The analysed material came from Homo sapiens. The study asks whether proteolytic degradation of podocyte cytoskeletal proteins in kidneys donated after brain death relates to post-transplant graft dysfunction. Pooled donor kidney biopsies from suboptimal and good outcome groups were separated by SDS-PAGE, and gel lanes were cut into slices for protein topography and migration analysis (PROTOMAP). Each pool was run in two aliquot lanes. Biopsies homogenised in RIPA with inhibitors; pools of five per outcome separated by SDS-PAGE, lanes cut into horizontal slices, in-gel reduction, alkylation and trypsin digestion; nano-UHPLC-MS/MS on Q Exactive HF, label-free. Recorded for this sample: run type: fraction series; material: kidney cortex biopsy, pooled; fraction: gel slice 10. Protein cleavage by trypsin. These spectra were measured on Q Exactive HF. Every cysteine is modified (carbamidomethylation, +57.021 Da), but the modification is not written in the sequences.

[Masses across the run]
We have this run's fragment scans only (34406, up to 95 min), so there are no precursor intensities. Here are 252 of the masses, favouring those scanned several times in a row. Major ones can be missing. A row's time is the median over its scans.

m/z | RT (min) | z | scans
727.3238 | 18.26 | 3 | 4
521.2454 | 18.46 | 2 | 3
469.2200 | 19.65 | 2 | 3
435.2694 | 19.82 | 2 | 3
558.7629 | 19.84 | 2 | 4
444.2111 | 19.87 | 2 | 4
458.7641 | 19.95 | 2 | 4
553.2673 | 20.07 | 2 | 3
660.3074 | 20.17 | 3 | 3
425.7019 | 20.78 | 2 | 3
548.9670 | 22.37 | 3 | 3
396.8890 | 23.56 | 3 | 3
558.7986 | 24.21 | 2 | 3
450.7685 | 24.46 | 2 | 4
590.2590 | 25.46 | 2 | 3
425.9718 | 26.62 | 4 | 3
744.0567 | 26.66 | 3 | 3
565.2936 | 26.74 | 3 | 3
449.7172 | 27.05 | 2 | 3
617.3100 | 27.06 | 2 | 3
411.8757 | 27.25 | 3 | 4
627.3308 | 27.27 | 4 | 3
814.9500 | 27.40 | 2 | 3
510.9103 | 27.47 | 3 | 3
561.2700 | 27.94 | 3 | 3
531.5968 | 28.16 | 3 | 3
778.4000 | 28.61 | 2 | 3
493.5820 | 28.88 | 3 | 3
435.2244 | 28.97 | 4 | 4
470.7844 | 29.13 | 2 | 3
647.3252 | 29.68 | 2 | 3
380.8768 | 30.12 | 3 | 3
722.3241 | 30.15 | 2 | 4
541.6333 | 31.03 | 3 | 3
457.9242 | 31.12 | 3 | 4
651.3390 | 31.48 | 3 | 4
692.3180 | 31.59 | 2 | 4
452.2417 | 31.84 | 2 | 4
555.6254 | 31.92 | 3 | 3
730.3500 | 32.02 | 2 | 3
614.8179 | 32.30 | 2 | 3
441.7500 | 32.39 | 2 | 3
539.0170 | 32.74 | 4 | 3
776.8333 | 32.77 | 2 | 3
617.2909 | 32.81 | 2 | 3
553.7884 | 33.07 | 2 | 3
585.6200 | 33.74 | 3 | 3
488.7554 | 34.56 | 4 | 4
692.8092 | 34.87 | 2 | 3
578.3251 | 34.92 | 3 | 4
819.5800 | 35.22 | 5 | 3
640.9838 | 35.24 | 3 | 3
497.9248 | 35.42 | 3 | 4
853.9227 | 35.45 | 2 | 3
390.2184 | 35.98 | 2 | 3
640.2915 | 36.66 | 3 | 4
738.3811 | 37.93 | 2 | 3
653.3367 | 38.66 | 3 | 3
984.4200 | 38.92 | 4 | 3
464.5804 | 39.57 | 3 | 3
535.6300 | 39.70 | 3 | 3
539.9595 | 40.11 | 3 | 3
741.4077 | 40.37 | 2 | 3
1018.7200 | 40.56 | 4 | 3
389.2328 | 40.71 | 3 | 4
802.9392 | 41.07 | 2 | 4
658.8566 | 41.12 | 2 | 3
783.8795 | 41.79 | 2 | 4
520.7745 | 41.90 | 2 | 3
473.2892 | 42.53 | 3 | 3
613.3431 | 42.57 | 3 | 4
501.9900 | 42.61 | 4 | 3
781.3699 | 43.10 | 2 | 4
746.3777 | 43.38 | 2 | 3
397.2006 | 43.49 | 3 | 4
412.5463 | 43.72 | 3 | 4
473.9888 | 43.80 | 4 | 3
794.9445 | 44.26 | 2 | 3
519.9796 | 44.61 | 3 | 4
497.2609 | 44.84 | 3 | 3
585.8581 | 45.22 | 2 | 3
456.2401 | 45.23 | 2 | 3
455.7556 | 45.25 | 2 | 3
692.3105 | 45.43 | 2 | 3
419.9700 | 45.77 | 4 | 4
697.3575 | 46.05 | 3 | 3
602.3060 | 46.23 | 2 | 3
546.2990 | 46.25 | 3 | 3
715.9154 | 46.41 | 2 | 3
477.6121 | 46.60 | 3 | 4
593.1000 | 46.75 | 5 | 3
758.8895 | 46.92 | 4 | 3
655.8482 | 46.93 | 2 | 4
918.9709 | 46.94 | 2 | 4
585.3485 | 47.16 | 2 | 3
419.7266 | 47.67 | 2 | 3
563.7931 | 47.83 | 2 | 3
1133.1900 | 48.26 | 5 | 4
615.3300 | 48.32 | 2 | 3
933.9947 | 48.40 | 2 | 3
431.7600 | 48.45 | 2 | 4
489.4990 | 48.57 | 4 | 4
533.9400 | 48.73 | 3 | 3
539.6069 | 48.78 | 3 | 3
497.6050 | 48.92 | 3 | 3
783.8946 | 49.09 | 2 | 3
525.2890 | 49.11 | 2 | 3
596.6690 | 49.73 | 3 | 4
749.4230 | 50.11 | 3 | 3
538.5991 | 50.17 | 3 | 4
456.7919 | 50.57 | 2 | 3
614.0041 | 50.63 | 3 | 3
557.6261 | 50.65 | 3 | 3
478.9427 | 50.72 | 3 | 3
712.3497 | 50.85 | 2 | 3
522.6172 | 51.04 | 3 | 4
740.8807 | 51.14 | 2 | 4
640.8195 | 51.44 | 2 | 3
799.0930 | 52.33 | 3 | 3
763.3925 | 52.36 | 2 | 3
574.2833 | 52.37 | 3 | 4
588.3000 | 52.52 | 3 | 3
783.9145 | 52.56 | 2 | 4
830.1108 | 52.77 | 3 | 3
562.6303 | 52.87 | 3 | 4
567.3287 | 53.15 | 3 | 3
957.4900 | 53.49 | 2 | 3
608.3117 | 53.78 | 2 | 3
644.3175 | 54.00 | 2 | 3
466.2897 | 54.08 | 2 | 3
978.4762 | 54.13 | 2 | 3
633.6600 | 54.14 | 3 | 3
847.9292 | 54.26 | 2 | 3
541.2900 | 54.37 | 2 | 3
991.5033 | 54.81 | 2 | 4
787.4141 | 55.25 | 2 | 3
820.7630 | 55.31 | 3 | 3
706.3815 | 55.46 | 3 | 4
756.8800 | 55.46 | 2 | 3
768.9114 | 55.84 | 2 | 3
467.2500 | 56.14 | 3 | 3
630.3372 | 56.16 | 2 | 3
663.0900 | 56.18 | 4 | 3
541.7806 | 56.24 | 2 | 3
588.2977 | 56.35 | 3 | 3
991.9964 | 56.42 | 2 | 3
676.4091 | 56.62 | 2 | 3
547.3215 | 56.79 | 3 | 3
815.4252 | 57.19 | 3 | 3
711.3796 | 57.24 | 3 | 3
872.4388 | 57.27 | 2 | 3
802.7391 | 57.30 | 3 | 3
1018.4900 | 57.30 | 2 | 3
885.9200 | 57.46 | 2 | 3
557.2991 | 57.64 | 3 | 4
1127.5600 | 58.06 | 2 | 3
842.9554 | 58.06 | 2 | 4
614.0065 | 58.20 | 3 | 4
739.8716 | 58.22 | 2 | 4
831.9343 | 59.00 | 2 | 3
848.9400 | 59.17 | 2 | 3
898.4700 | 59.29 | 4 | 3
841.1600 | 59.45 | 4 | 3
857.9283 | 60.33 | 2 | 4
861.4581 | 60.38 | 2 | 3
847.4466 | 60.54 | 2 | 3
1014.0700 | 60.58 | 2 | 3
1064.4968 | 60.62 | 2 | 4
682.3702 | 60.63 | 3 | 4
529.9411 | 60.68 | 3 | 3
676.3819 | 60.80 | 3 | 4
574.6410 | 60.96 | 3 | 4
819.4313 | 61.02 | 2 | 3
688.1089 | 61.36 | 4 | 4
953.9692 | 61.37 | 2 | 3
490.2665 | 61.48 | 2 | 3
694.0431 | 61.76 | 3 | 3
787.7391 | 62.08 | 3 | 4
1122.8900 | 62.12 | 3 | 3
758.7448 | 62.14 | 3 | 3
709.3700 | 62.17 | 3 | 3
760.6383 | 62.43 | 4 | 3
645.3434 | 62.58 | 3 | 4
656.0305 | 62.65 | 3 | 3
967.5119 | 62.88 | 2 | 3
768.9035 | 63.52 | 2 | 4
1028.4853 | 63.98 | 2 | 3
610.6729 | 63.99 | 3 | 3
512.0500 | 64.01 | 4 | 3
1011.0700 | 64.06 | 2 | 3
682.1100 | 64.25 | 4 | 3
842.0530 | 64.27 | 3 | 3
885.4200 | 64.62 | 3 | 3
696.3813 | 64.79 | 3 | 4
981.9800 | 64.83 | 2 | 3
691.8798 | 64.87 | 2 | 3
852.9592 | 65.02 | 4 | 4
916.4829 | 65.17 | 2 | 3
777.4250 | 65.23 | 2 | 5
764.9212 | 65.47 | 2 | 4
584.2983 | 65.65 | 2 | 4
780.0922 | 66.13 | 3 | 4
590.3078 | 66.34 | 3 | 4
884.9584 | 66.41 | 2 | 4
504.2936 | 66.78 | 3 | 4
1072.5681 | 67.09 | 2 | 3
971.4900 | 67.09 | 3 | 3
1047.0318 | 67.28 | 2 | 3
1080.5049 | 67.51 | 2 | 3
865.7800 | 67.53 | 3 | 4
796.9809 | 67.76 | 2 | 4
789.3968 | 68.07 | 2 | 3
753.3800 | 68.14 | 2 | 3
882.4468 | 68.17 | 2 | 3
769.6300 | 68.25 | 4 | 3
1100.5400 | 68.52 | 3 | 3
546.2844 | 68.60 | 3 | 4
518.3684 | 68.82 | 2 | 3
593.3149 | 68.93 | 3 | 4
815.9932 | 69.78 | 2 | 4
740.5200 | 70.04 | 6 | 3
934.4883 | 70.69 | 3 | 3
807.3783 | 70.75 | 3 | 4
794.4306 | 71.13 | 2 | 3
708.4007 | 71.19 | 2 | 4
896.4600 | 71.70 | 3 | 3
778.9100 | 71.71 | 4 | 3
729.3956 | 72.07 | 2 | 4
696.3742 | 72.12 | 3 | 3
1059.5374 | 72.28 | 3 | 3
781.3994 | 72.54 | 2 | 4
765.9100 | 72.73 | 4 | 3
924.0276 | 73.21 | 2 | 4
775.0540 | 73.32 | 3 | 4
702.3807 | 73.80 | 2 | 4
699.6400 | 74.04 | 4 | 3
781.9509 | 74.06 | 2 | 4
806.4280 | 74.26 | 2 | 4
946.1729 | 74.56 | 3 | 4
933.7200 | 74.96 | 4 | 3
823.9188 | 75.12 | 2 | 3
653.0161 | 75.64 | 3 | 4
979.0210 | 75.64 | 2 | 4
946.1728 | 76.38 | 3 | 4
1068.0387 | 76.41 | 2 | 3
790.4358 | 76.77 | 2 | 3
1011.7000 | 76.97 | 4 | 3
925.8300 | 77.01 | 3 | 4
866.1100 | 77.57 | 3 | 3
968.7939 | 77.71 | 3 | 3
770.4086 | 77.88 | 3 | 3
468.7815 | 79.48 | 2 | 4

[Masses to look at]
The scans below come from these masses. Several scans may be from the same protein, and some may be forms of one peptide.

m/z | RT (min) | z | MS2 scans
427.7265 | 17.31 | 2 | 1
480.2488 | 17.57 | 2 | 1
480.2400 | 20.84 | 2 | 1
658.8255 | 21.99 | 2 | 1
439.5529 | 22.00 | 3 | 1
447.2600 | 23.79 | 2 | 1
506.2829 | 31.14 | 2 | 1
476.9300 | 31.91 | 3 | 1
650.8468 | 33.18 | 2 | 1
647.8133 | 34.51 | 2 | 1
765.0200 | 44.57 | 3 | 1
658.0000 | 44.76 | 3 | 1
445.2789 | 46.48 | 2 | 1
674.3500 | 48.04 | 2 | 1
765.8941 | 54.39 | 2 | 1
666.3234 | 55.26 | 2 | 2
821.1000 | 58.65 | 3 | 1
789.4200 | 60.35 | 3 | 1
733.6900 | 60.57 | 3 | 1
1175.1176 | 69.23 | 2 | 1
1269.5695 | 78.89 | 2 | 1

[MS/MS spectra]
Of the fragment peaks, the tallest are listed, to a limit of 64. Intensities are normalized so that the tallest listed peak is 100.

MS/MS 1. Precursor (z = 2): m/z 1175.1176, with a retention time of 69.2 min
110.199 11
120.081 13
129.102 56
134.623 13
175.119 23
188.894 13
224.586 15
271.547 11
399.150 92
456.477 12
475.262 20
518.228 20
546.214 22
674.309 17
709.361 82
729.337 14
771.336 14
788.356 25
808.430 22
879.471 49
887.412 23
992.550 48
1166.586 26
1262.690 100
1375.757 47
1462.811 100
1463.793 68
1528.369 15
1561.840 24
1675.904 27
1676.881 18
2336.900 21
Ion assignments:
y1 175.119
y4 475.262
y6 709.361
y7 808.430
y8 879.471
y9 992.550
y12 1262.690
y13 1375.757
y14 1462.811
y15 1561.840
y16 1675.904
b4 399.150
b5 546.214
b6 674.309
b7 788.356
b8 887.412
b7-NH3 771.336
precursor-NH3++ 1166.586
imm(F) 120.081
Proposed sequence: [Gln->pyro-Glu]-QTEGFKNVSLGNVLAVAYATQR (prob. 0.99)

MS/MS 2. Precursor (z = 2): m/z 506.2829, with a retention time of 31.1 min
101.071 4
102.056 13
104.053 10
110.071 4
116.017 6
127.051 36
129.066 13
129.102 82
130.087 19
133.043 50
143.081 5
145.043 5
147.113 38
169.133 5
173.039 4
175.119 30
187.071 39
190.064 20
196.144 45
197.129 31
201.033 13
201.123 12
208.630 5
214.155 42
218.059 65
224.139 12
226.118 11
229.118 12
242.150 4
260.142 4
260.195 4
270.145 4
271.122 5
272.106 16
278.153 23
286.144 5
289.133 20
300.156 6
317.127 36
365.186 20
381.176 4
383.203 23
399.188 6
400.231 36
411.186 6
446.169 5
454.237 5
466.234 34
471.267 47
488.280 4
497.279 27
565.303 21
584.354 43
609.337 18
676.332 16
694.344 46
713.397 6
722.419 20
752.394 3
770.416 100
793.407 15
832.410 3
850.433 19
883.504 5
Ion assignments:
y1 175.119
y3 400.231
y4 471.267
y5 584.354
y6 713.397
y7 770.416
y8 883.504
b2 242.150
y3-NH3 383.203
y4-NH3 454.237
b2-H2O 224.139
b4-NH3 411.186
a1 101.071
a2 214.155
precursor-H2O++ 497.279
internal IGE 300.156
imm(E) 102.056
Proposed sequence: QIGEIAPQR (prob. 0.99)
Likely co-fragmented peptide: CGVEVTSMK (2+, m/z 505.74): y1 147.113, b2 218.059, y2 278.153, b3 317.127, y3 365.186, b4 446.169, y4 466.234, y5 565.303, y6 694.344, y8 850.433

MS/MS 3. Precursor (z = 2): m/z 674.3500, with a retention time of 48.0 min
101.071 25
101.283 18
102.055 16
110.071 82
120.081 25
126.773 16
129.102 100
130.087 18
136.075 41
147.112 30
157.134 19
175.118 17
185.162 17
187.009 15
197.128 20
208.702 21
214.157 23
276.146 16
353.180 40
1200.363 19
Ion assignments: no ion series assigned
Proposed sequence: no confident match

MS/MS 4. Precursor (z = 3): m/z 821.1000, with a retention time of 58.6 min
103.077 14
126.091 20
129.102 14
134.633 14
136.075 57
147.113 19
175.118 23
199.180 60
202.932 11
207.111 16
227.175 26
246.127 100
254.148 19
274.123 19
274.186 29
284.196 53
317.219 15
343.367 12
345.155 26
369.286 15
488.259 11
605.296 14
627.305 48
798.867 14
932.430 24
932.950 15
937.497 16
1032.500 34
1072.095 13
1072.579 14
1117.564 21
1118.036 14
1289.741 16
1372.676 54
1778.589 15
Ion assignments:
y1 175.118
y2 274.186
y12 1372.676
y16++ 932.430
y18++ 1032.500
y20++ 1117.564
b2 227.175
b3 284.196
a2 199.180
imm(Y) 136.075
Proposed sequence: LLGISLYAEQPAKGEVWSEDVR as its M+1 isotope (prob. 0.90)

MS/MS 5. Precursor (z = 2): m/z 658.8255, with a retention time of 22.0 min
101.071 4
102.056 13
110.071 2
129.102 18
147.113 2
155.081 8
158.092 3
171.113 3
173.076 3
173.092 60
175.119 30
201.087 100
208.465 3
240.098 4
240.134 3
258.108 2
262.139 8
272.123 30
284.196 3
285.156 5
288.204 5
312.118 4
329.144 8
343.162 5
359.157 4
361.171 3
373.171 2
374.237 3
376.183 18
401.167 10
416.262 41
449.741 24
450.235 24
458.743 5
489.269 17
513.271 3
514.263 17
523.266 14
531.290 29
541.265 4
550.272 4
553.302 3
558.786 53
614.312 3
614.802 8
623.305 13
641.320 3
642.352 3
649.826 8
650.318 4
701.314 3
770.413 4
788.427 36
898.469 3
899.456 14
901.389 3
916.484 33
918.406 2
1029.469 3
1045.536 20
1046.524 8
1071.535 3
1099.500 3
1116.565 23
Ion assignments:
y1 175.119
y2 288.204
y3 416.262
y4 531.290
y6 788.427
y7 916.484
y7++ 458.743
y8 1045.536
y8++ 523.266
y9 1116.565
y9++ 558.786
y10++ 623.305
b2 201.087
b3 272.123
b4 401.167
b8 901.389
y1-NH3 158.092
y4-NH3 514.263
y5-NH3 642.352
y6-H2O 770.413
y7-H2O 898.469
y7-NH3 899.456
y7-H2O++ 449.741
y7-NH3++ 450.235
y9-NH3++ 550.272
a2 173.092
a4 373.171
precursor-H2O++ 649.826
precursor-NH3++ 650.318
internal EQ-H2O 240.098
internal EQ 258.108
internal AEQ 329.144
imm(Q) 101.071
imm(E) 102.056
Proposed sequence: AEAEQEKDQLR (prob. 0.99)

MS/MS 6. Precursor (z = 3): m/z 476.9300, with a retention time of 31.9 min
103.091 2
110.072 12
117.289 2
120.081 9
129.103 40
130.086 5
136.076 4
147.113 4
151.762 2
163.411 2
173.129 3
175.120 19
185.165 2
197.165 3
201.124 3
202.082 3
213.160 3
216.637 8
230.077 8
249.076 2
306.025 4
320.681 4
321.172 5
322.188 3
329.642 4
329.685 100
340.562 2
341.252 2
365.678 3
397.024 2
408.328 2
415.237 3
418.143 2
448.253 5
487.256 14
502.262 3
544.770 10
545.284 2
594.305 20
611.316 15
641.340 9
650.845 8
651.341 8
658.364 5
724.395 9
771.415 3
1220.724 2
Ion assignments:
y1 175.120
y3++ 216.637
y5 658.364
y5++ 329.685
y8++ 487.256
y9++ 544.770
y10++ 594.305
y11++ 650.845
b3 341.252
y3-NH3 415.237
y5-NH3 641.340
y5-H2O++ 320.681
y5-NH3++ 321.172
internal SL-CO 173.129
internal LV-CO 185.165
internal SL 201.124
internal LV 213.160
y11++ isotope 651.341
Proposed sequence: KLVDSLDPETRR (prob. 0.99)

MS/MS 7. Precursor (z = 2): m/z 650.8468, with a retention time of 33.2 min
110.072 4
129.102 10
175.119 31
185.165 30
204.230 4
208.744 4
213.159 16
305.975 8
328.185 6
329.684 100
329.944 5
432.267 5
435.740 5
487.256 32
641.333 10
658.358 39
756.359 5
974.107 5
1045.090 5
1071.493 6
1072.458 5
Compared with scan 6, this peptide measures about 128.09 Da lighter. The peaks in common include scan 6's y1, y5, y5++ and y8++. Moved by the same mass: that scan's b3 to 213.159 (b2 here).
Ion assignments:
y1 175.119
y3 432.267
y5 658.358
y5++ 329.684
y8++ 487.256
b2 213.159
b3 328.185
y5-NH3 641.333
y6-NH3 756.359
a2 185.165
Proposed sequence: LVDSLDPETRR (prob. 0.99)

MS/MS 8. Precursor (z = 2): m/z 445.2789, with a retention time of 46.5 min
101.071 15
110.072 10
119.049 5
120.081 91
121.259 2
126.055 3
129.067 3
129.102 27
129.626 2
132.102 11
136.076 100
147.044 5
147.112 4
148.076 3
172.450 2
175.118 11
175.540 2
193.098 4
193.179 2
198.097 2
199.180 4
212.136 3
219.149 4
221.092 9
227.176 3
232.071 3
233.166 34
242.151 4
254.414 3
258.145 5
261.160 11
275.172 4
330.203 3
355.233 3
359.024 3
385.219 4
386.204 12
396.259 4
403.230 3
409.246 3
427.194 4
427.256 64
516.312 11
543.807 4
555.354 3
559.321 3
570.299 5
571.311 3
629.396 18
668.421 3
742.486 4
Ion assignments:
y1 147.112
y2 275.172
y3 403.230
y4 516.312
y5 629.396
y6 742.486
b2 261.160
y1-H2O 129.102
y2-NH3 258.145
y3-H2O 385.219
y3-NH3 386.204
a2 233.166
internal LLQ 355.233
imm(Q) 101.071
imm(F) 120.081
Proposed sequence: FLLLQQK (prob. 0.99)

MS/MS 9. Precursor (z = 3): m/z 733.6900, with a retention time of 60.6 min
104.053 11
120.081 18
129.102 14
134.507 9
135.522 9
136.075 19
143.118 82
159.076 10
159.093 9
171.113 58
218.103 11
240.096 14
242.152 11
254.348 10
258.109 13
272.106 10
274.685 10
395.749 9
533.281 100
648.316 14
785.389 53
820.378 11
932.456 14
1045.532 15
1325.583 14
Ion assignments:
y4 533.281
y5 648.316
y10 1325.583
y12++ 820.378
b2 171.113
b3 242.152
a2 143.118
internal AS 159.076
imm(M) 104.053
imm(F) 120.081
imm(W) 159.093
Proposed sequence: AVASMVWKECFLQDPFNR as its M+1 isotope (prob. 0.90)

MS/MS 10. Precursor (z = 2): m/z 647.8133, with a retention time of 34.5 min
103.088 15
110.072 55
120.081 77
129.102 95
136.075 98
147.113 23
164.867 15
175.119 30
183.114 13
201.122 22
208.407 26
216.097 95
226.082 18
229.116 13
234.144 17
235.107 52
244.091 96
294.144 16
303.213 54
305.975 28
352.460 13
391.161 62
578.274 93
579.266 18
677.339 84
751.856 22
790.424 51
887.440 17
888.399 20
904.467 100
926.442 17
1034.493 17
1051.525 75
Ion assignments:
y1 147.113
y2 303.213
y4 578.274
y5 677.339
y6 790.424
y7 904.467
y8 1051.525
b2 244.091
b3 391.161
y1-H2O 129.102
y7-NH3 887.440
b2-H2O 226.082
a2 216.097
imm(F) 120.081
Proposed sequence: NEFNLVCDRK (prob. 0.99)

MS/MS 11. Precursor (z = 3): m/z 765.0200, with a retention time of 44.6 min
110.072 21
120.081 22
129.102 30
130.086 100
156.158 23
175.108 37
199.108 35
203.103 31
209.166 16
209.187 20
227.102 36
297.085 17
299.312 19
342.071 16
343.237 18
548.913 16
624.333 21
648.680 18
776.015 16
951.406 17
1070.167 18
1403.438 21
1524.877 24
Ion assignments: no ion series assigned
Proposed sequence: unassigned

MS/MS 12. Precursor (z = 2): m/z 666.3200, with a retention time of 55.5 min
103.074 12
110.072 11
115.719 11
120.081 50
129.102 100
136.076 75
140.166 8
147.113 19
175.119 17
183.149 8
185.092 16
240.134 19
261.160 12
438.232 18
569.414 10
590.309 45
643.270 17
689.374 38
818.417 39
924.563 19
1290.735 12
Ion assignments: no ion series assigned
Proposed sequence: unassigned

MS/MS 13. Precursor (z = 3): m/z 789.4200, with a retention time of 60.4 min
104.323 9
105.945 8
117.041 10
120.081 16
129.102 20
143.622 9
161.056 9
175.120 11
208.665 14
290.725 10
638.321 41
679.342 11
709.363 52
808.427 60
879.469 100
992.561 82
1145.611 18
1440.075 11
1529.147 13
Against scan 1, the neutral mass is about 17.02 Da heavier. Shared peaks include scan 1's y1, y6, y7, y8 and y9.
Ion assignments:
y1 175.120
y5 638.321
y6 709.363
y7 808.427
y8 879.469
y9 992.561
b13-NH3++ 679.342
imm(F) 120.081
Proposed sequence: QTEGFKNVSLGNVLAVAYATQR (prob. 0.90)

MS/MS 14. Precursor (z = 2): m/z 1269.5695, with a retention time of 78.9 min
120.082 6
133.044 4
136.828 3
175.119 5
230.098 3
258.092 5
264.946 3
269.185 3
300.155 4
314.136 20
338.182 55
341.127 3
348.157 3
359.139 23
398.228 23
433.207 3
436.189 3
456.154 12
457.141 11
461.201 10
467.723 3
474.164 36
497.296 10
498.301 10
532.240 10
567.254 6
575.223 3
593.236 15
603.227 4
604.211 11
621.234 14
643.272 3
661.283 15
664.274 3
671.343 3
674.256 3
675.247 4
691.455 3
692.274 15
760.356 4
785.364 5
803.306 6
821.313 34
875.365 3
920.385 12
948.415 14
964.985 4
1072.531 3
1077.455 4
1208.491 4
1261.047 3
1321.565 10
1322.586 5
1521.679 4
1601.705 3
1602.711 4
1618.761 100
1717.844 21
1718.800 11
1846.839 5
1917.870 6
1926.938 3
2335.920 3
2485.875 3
Ion assignments:
y1 175.119
y2 338.182
y4 567.254
y6 785.364
y7 948.415
y8 1077.455
y9 1208.491
y10 1321.565
y12 1521.679
y13 1618.761
y14 1717.844
y15 1846.839
y16 1917.870
b2 258.092
b3 359.139
b4 474.164
b5 621.234
b6 692.274
b7 821.313
b8 920.385
y3-NH3 436.189
y13-NH3 1601.705
b3-H2O 341.127
b4-H2O 456.154
b5-H2O 603.227
b6-H2O 674.256
b7-H2O 803.306
a1 133.044
a2 230.098
a5 593.236
a6 664.274
precursor-NH3++ 1261.047
internal AEV 300.155
internal PTD 314.136
internal FAE 348.157
internal PTDF 461.201
internal PTDFA 532.240
internal PTDFAE 661.283
internal PSILME 671.343
imm(F) 120.082
y13-NH3 isotope 1602.711
Proposed sequence: CPTDFAEVPSILMEYFANDYR (prob. 0.99)

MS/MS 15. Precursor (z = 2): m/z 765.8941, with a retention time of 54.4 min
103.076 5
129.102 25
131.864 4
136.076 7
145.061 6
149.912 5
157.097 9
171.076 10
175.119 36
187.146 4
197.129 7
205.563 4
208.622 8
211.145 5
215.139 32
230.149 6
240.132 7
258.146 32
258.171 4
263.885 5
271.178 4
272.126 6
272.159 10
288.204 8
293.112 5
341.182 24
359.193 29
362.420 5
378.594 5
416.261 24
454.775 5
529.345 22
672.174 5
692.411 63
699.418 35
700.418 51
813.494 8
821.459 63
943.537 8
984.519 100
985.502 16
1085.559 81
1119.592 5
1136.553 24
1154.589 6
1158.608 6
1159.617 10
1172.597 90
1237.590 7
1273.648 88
Ion assignments:
y1 175.119
y2 288.204
y3 416.261
y4 529.345
y5 692.411
y6 821.459
y7 984.519
y8 1085.559
y9 1172.597
y10 1273.648
b2 145.061
b3 258.146
b4 359.193
y2-NH3 271.178
y9-H2O 1154.589
b3-H2O 240.132
b4-H2O 341.182
a3 230.149
internal IT-CO 187.146
internal IT-H2O 197.129
internal IT 215.139
internal GIT 272.159
internal YE 293.112
imm(Y) 136.076
Proposed sequence: SGITSTYEYLQLR (prob. 0.99)

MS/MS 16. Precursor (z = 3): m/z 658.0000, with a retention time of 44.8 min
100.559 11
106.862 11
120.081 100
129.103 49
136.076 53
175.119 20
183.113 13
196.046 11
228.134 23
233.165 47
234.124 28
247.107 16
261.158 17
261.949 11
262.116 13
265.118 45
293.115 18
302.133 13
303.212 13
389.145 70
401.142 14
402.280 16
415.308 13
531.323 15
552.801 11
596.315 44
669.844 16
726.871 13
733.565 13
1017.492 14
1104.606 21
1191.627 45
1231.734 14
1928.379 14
Ion assignments:
y1 175.119
y2 303.212
y3 402.280
y4 531.323
y10 1104.606
y10++ 552.801
y11 1191.627
y11++ 596.315
y12++ 669.844
y13++ 726.871
b2 293.115
b3-H2O 389.145
a2 265.118
internal NL 228.134
internal NF-CO 234.124
internal NF 262.116
imm(F) 120.081
imm(Y) 136.076
Proposed sequence: EYNLNFSGSSTIQEVKR (prob. 0.99)

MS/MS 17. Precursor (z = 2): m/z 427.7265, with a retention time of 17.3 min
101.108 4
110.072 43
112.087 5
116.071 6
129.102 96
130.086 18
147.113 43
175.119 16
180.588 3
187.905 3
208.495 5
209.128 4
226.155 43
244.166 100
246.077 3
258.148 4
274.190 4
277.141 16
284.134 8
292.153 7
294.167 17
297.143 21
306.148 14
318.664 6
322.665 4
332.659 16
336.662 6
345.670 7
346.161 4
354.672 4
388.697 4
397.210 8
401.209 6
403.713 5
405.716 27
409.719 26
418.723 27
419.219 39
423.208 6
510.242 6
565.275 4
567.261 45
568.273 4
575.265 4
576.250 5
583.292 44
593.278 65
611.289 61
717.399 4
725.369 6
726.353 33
Ion assignments:
y1 147.113
y2 244.166
b2 294.167
b3 423.208
b4 510.242
b5 611.289
b5++ 306.148
b6++ 354.672
y1-H2O 129.102
y1-NH3 130.086
y2-H2O 226.155
b2-NH3 277.141
b5-H2O 593.278
b5-H2O++ 297.143
b6-H2O++ 345.670
b6-NH3++ 346.161
a5 583.292
precursor-H2O++ 418.723
imm(K) 101.108
imm(H) 110.072
imm(R-NH3) 112.087
Proposed sequence: HRESTPK (prob. 0.99)

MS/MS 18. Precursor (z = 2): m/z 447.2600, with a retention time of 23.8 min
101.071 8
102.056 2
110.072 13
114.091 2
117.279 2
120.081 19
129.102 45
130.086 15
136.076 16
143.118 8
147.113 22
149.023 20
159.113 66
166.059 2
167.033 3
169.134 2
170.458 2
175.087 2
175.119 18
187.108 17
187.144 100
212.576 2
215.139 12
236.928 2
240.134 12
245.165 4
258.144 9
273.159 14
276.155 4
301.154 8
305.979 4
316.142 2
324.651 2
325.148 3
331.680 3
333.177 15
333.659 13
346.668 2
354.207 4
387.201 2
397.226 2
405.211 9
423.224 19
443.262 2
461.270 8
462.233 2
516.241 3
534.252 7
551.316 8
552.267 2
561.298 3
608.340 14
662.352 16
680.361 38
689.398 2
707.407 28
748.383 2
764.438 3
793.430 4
Ion assignments:
y1 147.113
y2 276.155
y3 333.177
y4 461.270
y5 608.340
y6 707.407
y6++ 354.207
b2 187.108
y1-H2O 129.102
y1-NH3 130.086
y2-H2O 258.144
y4-H2O 443.262
y6-H2O 689.398
a2 159.113
internal FKGE 462.233
imm(E) 102.056
imm(F) 120.081
Proposed sequence: SVVFKGEK (prob. 0.99)

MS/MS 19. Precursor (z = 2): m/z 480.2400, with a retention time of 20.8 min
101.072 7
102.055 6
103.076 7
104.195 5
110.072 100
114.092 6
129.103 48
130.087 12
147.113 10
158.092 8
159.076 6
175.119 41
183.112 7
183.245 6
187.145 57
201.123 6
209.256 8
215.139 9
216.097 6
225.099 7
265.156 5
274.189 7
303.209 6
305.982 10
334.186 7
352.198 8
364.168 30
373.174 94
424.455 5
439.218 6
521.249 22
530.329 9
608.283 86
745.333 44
Ion assignments:
y1 175.119
y2 274.189
y4 521.249
y5 608.283
y6++ 373.174
b2 215.139
b3 352.198
y1-NH3 158.092
y6-H2O++ 364.168
b3-H2O 334.186
a2 187.145
internal HS 225.099
imm(H) 110.072
Proposed sequence: TLHSCSVR (prob. 0.99)

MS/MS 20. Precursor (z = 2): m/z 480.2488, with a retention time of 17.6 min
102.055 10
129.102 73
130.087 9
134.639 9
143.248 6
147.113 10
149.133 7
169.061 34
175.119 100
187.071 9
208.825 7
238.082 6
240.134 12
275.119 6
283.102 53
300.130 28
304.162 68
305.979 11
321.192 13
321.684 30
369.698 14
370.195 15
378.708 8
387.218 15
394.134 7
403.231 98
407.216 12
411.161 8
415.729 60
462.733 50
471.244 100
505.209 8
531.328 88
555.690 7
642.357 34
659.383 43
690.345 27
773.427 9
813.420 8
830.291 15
Ion assignments:
y1 175.119
y2 304.162
y3 403.231
y4 531.328
y5 659.383
y6 773.427
y6++ 387.218
y7++ 415.729
b2 187.071
y5-NH3 642.357
y5-H2O++ 321.192
y5-NH3++ 321.684
y6-NH3++ 378.708
y7-NH3 813.420
y7-NH3++ 407.216
b2-H2O 169.061
b3-H2O 283.102
b4-H2O 411.161
a1 102.055
precursor-H2O++ 471.244
internal GNQ 300.130
Proposed sequence: EGNQKVER (prob. 0.99)

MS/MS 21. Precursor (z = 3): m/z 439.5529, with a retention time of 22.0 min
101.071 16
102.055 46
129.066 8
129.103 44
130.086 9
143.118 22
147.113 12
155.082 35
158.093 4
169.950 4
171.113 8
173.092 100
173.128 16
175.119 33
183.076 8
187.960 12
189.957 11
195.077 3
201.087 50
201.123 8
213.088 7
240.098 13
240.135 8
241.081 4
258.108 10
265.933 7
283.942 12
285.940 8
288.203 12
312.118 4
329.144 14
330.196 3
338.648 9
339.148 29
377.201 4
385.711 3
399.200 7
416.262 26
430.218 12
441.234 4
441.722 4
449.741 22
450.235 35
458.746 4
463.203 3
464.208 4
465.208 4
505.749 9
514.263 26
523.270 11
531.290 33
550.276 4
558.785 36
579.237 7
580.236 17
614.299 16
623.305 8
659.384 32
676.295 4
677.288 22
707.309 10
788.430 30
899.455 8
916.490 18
Same neutral mass as scan 5, at another charge and at about the same time. The peaks in common include that scan's y3, y4, y6, y7, y7++, y8++, y9++ and y10++.
Ion assignments:
y1 175.119
y2 288.203
y3 416.262
y4 531.290
y5 659.384
y5++ 330.196
y6 788.430
y7 916.490
y7++ 458.746
y8++ 523.270
y9++ 558.785
y10++ 623.305
b2 201.087
y1-NH3 158.093
y4-NH3 514.263
y6-H2O++ 385.711
y7-NH3 899.455
y7-H2O++ 449.741
y7-NH3++ 450.235
y9-NH3++ 550.276
y10-H2O++ 614.299
b2-H2O 183.076
a2 173.092
internal EQ-H2O 240.098
internal EQ 258.108
internal AEQ 329.144
imm(Q) 101.071
imm(E) 102.055
Proposed sequence: AEAEQEKDQLR (prob. 0.99)

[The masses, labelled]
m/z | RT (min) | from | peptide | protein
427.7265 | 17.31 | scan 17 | HRESTPK | TTLL12
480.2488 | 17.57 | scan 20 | EGNQKVER | OPTN
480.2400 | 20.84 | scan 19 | TLHSCSVR | COPB1
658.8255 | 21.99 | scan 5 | AEAEQEKDQLR | OPTN
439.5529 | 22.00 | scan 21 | AEAEQEKDQLR | OPTN
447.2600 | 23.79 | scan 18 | SVVFKGEK | NPNT
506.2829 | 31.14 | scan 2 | QIGEIAPQR | FASTKD5
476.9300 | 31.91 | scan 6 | KLVDSLDPETRR | MIPEP
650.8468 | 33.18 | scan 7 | LVDSLDPETRR | MIPEP
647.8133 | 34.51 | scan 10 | NEFNLVCDRK | SLC22A13
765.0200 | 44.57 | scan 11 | not assigned | -
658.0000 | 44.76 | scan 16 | EYNLNFSGSSTIQEVKR | FAF1
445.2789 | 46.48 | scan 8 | FLLLQQK | WDR26
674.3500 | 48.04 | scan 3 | not assigned | -
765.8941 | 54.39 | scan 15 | SGITSTYEYLQLR | SLC5A12
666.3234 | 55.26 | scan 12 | not assigned | -
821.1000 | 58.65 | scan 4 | LLGISLYAEQPAKGEVWSEDVR as its M+1 isotope | MIPEP
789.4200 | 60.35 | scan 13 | QTEGFKNVSLGNVLAVAYATQR | DPP3
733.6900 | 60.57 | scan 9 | AVASMVWKECFLQDPFNR as its M+1 isotope | MIPEP
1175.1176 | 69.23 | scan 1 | [Gln->pyro-Glu]-QTEGFKNVSLGNVLAVAYATQR | DPP3
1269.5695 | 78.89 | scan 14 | CPTDFAEVPSILMEYFANDYR | MIPEP

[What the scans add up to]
- Scans 4, 6, 7, 9 and 14: 5 peptides of Mitochondrial intermediate peptidase (MIPEP, Q99797). These scans cover residues 170-181, 397-418, 518-538 and 640-657 of its 713 residues.
- Scans 5, 20 and 21: 2 peptides of Optineurin (OPTN, Q96CV9). These scans cover residues 134-144 and 242-249 of its 577 residues.